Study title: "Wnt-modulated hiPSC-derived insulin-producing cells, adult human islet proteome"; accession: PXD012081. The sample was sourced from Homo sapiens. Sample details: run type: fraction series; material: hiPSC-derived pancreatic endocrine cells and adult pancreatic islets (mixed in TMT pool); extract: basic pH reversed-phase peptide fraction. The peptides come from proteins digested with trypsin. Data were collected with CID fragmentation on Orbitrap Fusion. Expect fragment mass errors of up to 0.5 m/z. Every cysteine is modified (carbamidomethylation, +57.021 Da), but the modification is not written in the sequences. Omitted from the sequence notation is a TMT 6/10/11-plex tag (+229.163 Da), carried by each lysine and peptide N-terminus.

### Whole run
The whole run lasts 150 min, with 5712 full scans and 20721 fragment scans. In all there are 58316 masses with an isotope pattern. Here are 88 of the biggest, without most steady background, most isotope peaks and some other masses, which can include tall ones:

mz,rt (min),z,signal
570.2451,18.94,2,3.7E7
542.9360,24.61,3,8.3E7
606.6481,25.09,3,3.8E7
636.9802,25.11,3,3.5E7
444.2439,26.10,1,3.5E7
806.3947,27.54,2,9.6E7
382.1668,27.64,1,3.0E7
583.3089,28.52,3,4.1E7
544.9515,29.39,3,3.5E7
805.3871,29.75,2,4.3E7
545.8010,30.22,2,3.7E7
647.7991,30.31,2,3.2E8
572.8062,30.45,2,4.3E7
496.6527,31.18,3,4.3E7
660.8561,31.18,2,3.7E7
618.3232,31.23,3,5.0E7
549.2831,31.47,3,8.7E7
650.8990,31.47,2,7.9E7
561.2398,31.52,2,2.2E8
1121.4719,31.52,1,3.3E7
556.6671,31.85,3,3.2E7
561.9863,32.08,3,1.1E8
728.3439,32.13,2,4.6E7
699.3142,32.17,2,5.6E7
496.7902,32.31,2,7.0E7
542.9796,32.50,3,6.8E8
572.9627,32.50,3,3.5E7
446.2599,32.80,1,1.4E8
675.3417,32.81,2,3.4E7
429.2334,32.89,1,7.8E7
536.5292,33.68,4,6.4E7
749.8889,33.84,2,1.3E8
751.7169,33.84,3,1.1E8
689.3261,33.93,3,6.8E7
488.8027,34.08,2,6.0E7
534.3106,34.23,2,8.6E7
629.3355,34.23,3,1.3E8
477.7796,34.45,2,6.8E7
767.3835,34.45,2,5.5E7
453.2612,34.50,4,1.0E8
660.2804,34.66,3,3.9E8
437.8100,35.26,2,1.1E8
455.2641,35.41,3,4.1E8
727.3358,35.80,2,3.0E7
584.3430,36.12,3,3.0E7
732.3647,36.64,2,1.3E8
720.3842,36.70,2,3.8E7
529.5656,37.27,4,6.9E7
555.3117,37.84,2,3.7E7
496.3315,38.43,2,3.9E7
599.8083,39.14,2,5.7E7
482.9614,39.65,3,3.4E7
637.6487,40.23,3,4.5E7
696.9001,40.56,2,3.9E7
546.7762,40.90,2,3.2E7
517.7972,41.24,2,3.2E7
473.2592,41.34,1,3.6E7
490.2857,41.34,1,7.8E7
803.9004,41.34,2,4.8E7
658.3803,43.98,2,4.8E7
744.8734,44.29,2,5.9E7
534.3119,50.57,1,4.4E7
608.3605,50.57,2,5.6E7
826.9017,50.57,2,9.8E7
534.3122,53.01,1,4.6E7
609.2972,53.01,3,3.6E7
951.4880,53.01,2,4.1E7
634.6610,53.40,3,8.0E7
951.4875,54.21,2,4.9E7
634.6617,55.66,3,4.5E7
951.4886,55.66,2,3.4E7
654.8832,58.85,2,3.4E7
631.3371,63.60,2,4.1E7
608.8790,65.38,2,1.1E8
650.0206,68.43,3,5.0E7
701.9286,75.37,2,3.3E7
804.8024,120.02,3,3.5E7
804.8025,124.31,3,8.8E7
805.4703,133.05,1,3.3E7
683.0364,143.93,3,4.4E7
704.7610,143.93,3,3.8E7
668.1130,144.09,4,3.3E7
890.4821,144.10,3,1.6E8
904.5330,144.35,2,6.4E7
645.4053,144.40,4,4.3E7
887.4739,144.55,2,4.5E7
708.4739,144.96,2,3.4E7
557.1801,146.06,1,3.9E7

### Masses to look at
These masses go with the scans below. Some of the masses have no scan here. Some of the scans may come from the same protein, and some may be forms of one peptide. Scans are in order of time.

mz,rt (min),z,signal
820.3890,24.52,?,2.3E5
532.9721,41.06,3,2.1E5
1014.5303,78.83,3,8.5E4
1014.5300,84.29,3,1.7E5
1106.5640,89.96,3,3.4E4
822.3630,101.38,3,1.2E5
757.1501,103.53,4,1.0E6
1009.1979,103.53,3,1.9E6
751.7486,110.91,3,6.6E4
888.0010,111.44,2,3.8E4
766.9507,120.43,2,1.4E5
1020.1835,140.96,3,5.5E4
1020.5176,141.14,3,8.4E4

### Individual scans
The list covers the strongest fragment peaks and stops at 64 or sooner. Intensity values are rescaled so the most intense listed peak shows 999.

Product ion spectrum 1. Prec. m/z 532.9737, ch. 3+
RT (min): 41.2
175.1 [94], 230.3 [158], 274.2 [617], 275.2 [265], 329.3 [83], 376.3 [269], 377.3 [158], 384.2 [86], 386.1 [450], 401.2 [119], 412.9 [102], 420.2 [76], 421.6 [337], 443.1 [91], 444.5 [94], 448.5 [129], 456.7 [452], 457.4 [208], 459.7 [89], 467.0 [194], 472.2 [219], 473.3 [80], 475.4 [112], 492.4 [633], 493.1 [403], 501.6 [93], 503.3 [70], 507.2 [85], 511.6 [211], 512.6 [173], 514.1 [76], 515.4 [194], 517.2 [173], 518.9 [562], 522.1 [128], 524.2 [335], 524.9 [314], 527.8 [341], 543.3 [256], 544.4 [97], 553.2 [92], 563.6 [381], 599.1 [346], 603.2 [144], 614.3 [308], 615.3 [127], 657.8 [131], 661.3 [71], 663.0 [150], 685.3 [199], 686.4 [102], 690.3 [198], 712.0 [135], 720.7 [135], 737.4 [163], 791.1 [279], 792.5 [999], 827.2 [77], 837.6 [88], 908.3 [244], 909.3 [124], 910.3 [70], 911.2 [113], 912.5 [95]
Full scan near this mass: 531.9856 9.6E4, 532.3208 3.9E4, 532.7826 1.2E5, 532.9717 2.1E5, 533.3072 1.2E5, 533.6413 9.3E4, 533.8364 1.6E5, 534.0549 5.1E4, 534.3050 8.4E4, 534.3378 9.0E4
Fragment matches:
* 492.4 = b8^2
* 518.9 = b9-18^2
* 456.7 = b7^2
* 386.1 = b1 or b5^2
* 563.6 = b10^2
* 599.1 = b11^2
* 527.8 = b9^2
* 421.6 = b6^2
* 614.3 = y6
* 543.3 = y5
* 472.2 = y4
* 685.3 = y7
* 712.0 = b13^2
* 615.3 = y6 iso1
* 401.2 = y3
* 686.4 = y7 iso1
* 544.4 = y5 iso1
* 912.5 = b7
* 175.1 = y1
* 384.2 = y3-17
* 473.3 = y4 iso1
* 827.2 = y9
Rank 1: RAALEAAAAAAPER (very strong)
Protein: E3 ubiquitin-protein ligase ZNF598 (ZNF598, Q86UK7)

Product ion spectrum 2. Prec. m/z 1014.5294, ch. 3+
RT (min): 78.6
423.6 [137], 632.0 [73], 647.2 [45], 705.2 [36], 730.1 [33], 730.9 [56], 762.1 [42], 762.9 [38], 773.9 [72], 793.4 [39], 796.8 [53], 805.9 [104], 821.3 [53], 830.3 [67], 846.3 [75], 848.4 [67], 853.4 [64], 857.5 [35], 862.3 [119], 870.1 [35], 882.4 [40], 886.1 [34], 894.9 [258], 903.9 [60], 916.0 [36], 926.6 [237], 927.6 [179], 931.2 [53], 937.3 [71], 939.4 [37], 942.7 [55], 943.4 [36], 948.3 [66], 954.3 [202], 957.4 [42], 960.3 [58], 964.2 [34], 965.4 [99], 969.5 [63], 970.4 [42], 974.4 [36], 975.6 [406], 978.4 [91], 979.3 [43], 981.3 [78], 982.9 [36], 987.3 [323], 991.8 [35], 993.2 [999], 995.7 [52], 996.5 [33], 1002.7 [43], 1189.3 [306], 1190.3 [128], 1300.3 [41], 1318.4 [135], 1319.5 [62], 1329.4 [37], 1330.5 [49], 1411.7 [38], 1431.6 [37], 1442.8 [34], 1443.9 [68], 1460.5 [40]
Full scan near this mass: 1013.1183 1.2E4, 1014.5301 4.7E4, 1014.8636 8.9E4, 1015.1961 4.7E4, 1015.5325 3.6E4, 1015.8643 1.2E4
Fragment matches:
* 975.6 = b14^2 or b21^3
* 1189.3 = y9 or b16^2
* 926.6 = b13^2
* 423.6 = b4^2
* 1318.4 = y10
* 862.3 = b12^2
* 805.9 = b11^2
* 846.3 = b4
* 1319.5 = y10 iso1
* 1431.6 = y11
Rank 1: SGKDGVMEM[Oxidation]NSIEPAKETTTNV (weak); SGKDGVM[Oxidation]EMNSIEPAKETTTNV (very weak)
Protein: Solute carrier family 2, facilitated glucose transporter member 3 (SLC2A3, P11169)

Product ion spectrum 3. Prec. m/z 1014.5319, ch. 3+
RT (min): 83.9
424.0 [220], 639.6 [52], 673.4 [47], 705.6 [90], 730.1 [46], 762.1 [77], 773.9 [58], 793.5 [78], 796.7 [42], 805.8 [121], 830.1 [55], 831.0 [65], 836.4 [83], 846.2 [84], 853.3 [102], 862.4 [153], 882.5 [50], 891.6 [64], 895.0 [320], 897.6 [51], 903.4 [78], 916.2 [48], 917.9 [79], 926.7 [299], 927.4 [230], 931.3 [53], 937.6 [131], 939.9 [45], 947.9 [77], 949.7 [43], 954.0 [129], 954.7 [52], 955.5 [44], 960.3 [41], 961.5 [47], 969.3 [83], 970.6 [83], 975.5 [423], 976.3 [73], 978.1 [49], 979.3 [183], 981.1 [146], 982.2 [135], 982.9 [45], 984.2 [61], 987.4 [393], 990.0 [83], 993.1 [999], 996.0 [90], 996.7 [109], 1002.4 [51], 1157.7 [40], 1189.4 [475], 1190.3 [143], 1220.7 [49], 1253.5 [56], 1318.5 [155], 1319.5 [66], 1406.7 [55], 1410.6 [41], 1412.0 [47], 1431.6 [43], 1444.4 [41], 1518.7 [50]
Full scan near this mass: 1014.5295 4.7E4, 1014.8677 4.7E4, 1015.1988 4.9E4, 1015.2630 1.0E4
Fragment matches:
* 1189.4 = y9
* 975.5 = b14^2
* 926.7 = b13^2
* 424.0 = b4^2
* 1318.5 = y10
* 862.4 = b12^2
* 1190.3 = y9 iso1
* 937.6 = b20^3
* 805.8 = b11^2
* 853.3 = b12-18^2
* 705.6 = b9^2
* 846.2 = b4
* 836.4 = b17^3
* 903.4 = b5
* 1319.5 = y10 iso1
* 639.6 = b8^2
* 1002.4 = b6
* 882.5 = y14^2
* 1518.7 = y12
* 1431.6 = y11
Rank 1: SGKDGVM[Oxidation]EMNSIEPAKETTTNV (moderate); SGKDGVMEM[Oxidation]NSIEPAKETTTNV (very weak)
Protein: Solute carrier family 2, facilitated glucose transporter member 3 (SLC2A3, P11169)

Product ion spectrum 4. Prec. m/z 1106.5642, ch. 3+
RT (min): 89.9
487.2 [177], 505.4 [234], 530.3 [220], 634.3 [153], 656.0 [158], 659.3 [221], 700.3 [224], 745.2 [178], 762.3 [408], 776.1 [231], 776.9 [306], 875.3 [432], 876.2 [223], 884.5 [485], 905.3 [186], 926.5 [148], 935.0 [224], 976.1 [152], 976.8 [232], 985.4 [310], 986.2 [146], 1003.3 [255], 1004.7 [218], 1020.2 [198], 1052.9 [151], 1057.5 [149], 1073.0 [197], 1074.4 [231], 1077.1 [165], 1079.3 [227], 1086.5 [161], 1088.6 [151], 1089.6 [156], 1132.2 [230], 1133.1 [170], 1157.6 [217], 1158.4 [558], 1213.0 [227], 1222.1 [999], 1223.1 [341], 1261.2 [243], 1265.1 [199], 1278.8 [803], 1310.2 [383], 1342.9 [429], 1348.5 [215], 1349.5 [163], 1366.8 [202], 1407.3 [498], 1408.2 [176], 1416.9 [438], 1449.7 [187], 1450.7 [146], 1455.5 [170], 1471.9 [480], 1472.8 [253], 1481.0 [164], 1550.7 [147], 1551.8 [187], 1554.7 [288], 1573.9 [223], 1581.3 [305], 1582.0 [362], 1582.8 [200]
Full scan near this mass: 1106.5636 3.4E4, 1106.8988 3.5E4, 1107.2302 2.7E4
Fragment matches:
* 1222.1 = b19^2
* 1278.8 = b20^2
* 1158.4 = b18^2
* 1407.3 = b22^2
* 884.5 = b13^2
* 1471.9 = b23^2
* 875.3 = y5
* 1342.9 = b21^2
* 762.3 = y4
* 985.4 = b15^2
* 1003.3 = y6
* 1261.2 = y19^2 or y8
* 505.4 = y2
* 776.1 = b11^2 or y11^2
* 1213.0 = b19-18^2
* 935.0 = b14^2
* 700.3 = b4
* 876.2 = y5 iso1
* 1004.7 = y15^2
* 1348.5 = y9
* 1366.8 = y21^2
* 1449.7 = y10
* 1551.8 = b11
* 745.2 = y4-17
* 487.2 = b2 or y2-18
* 1481.0 = y23^2
* 1349.5 = y9 iso1
* 634.3 = y3
* 1550.7 = y11
* 1450.7 = y10 iso1
Rank 1: QEVNPVRQEIESETTSEEQIQEEK (very strong)
Protein: Versican core protein (VCAN, P13611)

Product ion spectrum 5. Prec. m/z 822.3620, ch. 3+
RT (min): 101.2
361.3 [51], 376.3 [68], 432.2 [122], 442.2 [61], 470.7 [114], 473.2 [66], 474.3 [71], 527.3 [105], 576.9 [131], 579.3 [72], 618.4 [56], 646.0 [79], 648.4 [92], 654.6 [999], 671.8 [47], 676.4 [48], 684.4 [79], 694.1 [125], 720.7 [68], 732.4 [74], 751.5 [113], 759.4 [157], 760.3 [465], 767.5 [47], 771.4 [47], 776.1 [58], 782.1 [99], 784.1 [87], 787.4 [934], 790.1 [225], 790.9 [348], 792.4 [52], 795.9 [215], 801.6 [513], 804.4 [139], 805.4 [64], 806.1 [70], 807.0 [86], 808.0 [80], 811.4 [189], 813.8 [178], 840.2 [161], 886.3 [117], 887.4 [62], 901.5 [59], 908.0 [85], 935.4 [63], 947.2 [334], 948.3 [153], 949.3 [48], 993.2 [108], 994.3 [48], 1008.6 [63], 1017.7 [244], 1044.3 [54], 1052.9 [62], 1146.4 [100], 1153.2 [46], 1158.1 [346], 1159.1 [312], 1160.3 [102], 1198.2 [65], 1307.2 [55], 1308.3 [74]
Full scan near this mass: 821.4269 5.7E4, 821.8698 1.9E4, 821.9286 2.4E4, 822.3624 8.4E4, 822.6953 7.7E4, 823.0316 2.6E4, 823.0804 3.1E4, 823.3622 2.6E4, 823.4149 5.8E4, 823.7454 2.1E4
Fragment matches:
* 654.6 = y11^2
* 787.4 = b5
* 1158.1 = b8
* 947.2 = b6
* 1159.1 = b8 iso1
* 1017.7 = b16^2
* 840.2 = y14^2
* 948.3 = b6 iso1
* 576.9 = y9^2
* 694.1 = y5
* 432.2 = y3
* 886.3 = b14^2
* 993.2 = y8
* 1146.4 = b18^2
* 579.3 = y4
* 473.2 = b3
* 1052.9 = b17^2
* 1307.2 = y11
* 1044.3 = b7
* 994.3 = y8 iso1
* 1153.2 = y9
Rank 1: AGDWQCPNPGCGNQN[Deamidated]FAWR (strong)
Protein: RNA-binding protein EWS (EWSR1, Q01844)

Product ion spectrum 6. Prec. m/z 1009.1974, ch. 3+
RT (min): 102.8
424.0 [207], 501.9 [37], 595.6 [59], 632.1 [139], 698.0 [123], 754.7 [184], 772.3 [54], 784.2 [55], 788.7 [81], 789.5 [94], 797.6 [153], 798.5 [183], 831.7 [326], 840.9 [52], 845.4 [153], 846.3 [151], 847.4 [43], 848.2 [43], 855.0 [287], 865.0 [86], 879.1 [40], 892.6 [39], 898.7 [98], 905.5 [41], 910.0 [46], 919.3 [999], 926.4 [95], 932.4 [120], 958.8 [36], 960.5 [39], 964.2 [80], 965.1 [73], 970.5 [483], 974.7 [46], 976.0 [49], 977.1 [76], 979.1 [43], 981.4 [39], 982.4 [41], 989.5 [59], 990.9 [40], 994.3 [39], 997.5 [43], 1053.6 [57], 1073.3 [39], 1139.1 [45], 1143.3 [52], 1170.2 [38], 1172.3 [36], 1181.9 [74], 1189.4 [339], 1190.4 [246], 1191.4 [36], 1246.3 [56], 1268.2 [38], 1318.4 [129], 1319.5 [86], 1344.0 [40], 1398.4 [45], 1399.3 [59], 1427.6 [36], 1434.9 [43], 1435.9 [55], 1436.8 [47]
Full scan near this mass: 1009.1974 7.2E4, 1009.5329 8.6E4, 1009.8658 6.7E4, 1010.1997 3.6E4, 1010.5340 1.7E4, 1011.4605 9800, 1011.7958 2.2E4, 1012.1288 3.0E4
Fragment matches:
* 919.3 = b13^2
* 970.5 = b21^3
* 1189.4 = y9
* 1190.4 = y9 iso1
* 424.0 = b4^2
* 754.7 = b10^2
* 797.6 = b11^2
* 845.4 = b12-18^2
* 632.1 = b8^2
* 1318.4 = y10
* 898.7 = b19^3
* 1319.5 = y10 iso1
* 865.0 = b18^3
* 788.7 = b11-18^2
Rank 1: SGKDGVMEMNSIEPAKETTTNV (strong)
Protein: Solute carrier family 2, facilitated glucose transporter member 3 (SLC2A3, P11169)

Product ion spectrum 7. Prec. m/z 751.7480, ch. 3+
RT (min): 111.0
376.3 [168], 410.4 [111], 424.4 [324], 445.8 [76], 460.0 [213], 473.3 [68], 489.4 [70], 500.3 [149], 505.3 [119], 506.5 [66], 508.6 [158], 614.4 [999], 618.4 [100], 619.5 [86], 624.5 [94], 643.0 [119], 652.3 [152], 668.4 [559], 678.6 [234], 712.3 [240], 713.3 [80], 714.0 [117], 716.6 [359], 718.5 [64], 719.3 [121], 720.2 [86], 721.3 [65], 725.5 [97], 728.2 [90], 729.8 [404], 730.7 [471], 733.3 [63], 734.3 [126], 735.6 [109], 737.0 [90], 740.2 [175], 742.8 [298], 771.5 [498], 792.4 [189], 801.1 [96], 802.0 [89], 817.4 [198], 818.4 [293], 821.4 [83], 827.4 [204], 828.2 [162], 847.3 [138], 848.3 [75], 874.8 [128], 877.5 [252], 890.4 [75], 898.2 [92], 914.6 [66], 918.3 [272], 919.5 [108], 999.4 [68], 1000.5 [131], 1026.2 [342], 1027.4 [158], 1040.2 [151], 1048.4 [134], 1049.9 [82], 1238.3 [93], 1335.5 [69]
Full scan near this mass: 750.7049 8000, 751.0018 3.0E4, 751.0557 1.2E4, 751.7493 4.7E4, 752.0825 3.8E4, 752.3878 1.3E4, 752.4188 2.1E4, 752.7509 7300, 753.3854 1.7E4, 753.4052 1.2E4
Fragment matches:
* 614.4 = b7^2
* 668.4 = y13^2
* 771.5 = b11^2
* 1026.2 = y10
* 424.4 = b3^2
* 918.3 = b4
* 877.5 = b13^2
* 712.3 = y6
* 678.6 = b9^2
* 460.0 = b4^2
* 827.4 = y7
* 1027.4 = y10 iso1
* 1040.2 = b16^2
* 500.3 = y4
* 847.3 = b3
* 643.0 = b8^2
* 714.0 = b10^2
* 919.5 = b4 iso1
* 1238.3 = y12
* 898.2 = y8
* 713.3 = y6 iso1
* 848.3 = b3 iso1
* 890.4 = a4
* 1335.5 = y13
* 718.5 = b2
Rank 1: KMEAPPDGAADLVPLDR (very strong)
Protein: Calmodulin-regulated spectrin-associated protein 1 (CAMSAP1, Q5T5Y3)

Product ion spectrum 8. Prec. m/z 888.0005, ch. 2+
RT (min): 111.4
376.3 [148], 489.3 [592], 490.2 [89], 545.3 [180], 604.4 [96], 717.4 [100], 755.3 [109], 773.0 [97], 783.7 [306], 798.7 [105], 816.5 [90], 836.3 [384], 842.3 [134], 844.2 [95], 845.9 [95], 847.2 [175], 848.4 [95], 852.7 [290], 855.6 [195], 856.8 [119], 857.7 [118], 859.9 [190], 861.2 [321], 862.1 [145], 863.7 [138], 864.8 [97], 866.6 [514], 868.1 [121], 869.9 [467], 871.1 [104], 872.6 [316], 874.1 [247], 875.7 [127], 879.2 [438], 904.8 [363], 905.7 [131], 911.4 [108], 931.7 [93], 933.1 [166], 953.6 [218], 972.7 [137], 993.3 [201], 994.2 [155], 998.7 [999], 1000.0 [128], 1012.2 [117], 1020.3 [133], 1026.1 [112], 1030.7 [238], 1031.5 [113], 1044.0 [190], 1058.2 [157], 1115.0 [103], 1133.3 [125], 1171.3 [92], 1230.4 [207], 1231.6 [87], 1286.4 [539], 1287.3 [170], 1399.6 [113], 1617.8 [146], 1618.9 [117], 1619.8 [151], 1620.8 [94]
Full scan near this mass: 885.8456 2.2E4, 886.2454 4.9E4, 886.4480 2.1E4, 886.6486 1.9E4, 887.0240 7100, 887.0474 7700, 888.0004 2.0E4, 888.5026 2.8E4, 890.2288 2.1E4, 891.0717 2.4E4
Fragment matches:
* 489.3 = y2
* 1286.4 = b10
* 879.2 = p-18^2
* 1230.4 = y9
* 1287.3 = b10 iso1
* 933.1 = y6
* 1058.2 = b8
* 842.3 = b6
* 1020.3 = y7
* 1133.3 = y8
* 1399.6 = b11
* 755.3 = b5
* 717.4 = y4
* 604.4 = y3
* 1171.3 = b9
* 490.2 = y2 iso1
* 1231.6 = y9 iso1
Rank 1: SNNPLSSELDLK (very strong)
Protein: Teneurin-2 (TENM2, Q9NT68)

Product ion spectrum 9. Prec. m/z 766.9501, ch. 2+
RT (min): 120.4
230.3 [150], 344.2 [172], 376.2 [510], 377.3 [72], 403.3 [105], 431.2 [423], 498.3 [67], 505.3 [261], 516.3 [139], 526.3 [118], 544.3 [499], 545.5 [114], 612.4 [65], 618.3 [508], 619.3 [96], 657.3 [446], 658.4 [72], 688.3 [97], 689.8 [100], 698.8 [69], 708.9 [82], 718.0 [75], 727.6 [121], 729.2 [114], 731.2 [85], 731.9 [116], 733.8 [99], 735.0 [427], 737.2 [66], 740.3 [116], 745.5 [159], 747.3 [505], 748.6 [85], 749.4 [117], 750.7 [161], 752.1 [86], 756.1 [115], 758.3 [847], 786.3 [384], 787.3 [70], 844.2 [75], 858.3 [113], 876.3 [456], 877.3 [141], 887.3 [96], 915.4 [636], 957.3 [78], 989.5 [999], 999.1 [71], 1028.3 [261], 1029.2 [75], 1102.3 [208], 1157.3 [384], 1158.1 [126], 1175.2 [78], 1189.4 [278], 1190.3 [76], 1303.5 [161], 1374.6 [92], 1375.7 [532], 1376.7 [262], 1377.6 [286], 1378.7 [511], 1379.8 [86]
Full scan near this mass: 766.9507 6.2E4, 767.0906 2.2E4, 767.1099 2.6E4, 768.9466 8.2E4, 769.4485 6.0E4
Fragment matches:
* 989.5 = y6
* 758.3 = p-18^2
* 915.4 = b6
* 376.2 = y1
* 618.3 = y3
* 747.3 = y4
* 544.3 = b3
* 876.3 = y5
* 657.3 = b4
* 431.2 = b2
* 786.3 = b5
* 1189.4 = y8
* 1028.3 = b7
* 505.3 = y2
* 344.2 = b1
* 877.3 = y5 iso1
* 516.3 = a3
* 526.3 = b3-18
* 545.5 = b3 iso1
* 858.3 = y5-18
* 403.3 = a2
* 619.3 = y3 iso1
* 1190.3 = y8 iso1
* 1029.2 = b7 iso1
* 658.4 = b4 iso1
* 377.3 = y1 iso1
* 787.3 = b5 iso1
Rank 1: NSILEELEK (strong); NSIIEELEK (very weak)
Protein: Calmodulin-regulated spectrin-associated protein 1 (CAMSAP1, Q5T5Y3) (or a close relative)

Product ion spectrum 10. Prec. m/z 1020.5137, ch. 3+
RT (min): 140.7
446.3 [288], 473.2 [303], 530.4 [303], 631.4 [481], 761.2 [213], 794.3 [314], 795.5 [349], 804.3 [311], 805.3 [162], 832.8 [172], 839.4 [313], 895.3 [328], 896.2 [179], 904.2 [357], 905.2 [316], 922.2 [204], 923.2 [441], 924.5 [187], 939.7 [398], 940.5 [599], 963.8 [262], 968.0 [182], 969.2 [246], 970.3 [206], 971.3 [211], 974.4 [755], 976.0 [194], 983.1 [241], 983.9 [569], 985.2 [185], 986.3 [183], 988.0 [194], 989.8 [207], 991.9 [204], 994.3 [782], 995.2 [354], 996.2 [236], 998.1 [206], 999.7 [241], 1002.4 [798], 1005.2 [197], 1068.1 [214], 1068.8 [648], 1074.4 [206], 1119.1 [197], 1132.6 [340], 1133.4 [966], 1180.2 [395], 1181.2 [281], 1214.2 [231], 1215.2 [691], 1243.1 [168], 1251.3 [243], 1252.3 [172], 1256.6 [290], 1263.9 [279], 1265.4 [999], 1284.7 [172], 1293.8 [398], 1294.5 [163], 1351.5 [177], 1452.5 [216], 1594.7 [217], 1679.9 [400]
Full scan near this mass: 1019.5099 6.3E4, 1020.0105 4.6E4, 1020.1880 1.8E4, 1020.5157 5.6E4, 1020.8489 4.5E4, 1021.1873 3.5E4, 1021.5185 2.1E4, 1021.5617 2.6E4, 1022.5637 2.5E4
Fragment matches:
* 1265.4 = b22^2
* 1133.4 = b20^2
* 994.3 = y7
* 1215.2 = b21^2
* 1068.8 = b19^2
* 940.5 = b16^2
* 983.9 = b17^2
* 631.4 = y4
* 923.2 = y6
* 1293.8 = b23^2
* 1180.2 = y9
* 995.2 = y7 iso1
* 794.3 = y5
* 839.4 = b14-18^2
* 530.4 = y3
* 473.2 = y2
* 1256.6 = b22-18^2
* 1181.2 = y9 iso1
* 1263.9 = y22^2
* 1251.3 = y10
* 1119.1 = y20-18^2
* 1351.5 = a10
* 1252.3 = y10 iso1
Rank 1: STDR[Deamidated]DWETASAASSLASVAEYTGPK (strong)
Protein: Calmodulin-regulated spectrin-associated protein 1 (CAMSAP1, Q5T5Y3)

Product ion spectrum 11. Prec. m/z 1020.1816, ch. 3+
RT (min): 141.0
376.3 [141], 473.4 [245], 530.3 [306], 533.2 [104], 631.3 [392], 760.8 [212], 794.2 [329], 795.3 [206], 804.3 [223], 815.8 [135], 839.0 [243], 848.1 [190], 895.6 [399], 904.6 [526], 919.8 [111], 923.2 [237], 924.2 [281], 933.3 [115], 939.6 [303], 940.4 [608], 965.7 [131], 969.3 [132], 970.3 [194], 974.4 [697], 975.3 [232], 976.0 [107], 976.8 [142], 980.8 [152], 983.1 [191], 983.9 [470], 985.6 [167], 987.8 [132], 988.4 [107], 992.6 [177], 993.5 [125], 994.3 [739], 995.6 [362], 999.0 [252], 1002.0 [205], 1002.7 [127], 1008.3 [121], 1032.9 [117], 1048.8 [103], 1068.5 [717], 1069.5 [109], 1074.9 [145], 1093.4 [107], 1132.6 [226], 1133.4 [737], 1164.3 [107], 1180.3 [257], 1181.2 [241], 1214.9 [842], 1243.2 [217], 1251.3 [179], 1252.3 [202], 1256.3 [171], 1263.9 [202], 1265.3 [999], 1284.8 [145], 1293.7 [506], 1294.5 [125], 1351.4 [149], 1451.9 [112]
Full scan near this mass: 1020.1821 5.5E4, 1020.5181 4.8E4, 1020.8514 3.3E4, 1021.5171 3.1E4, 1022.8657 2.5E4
Compared with scan 10, this peptide measures about 1.00 Da lighter. Recurring here: scan 10's y3, y4, y5, y6, y7, y9, y10 and y22^2.
Fragment matches:
* 1265.3 = b22^2
* 1214.9 = b21^2
* 994.3 = y7
* 1133.4 = b20^2
* 1068.5 = b19^2
* 974.4 = b17-18^2
* 940.4 = b16^2
* 904.6 = b15^2
* 1293.7 = b23^2
* 983.9 = b17^2
* 631.3 = y4
* 794.2 = y5
* 530.3 = y3
* 1180.3 = y9
* 1181.2 = y9 iso1
* 923.2 = y6
* 804.3 = b5 or b13^2
* 760.8 = b12^2 or y13-18^2
* 795.3 = y5 iso1
* 1263.9 = y22^2
* 970.3 = y18^2
* 848.1 = b14^2
* 1251.3 = y10
* 376.3 = y1
* 1032.9 = b18^2
* 919.8 = y17^2
* 1093.4 = y8
* 533.2 = b3
Rank 1: STDRDWETASAASSLASVAEYTGPK (very strong)
Protein: Calmodulin-regulated spectrin-associated protein 1 (CAMSAP1, Q5T5Y3)

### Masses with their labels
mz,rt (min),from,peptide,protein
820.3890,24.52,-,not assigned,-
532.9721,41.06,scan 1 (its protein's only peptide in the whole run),RAALEAAAAAAPER,ZNF598 (rests on one peptide)
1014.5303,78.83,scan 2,SGKDGVMEM[Oxidation]NSIEPAKETTTNV (site uncertain),SLC2A3
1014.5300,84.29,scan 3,SGKDGVM[Oxidation]EMNSIEPAKETTTNV (site uncertain),SLC2A3
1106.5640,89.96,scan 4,QEVNPVRQEIESETTSEEQIQEEK,VCAN
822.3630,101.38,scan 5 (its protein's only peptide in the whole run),AGDWQCPNPGCGNQN[Deamidated]FAWR,EWSR1 (rests on one peptide)
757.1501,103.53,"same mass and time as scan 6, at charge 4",SGKDGVMEMNSIEPAKETTTNV,SLC2A3
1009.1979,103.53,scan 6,SGKDGVMEMNSIEPAKETTTNV,SLC2A3
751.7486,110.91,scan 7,KMEAPPDGAADLVPLDR,CAMSAP1
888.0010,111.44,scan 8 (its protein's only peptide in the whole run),SNNPLSSELDLK,TENM2 (rests on one peptide)
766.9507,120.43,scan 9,NSILEELEK,CAMSAP1 (or a close relative)
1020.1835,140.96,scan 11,STDRDWETASAASSLASVAEYTGPK,CAMSAP1
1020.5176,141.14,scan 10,STDR[Deamidated]DWETASAASSLASVAEYTGPK,CAMSAP1

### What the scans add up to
- Scans 7, 9, 10 and 11: 3 peptides of Calmodulin-regulated spectrin-associated protein 1 (CAMSAP1, Q5T5Y3). These scans cover residues 15-31, 1441-1465 and 1498-1506 of its 1602 residues. 1 of the peptides could also come from a close relative.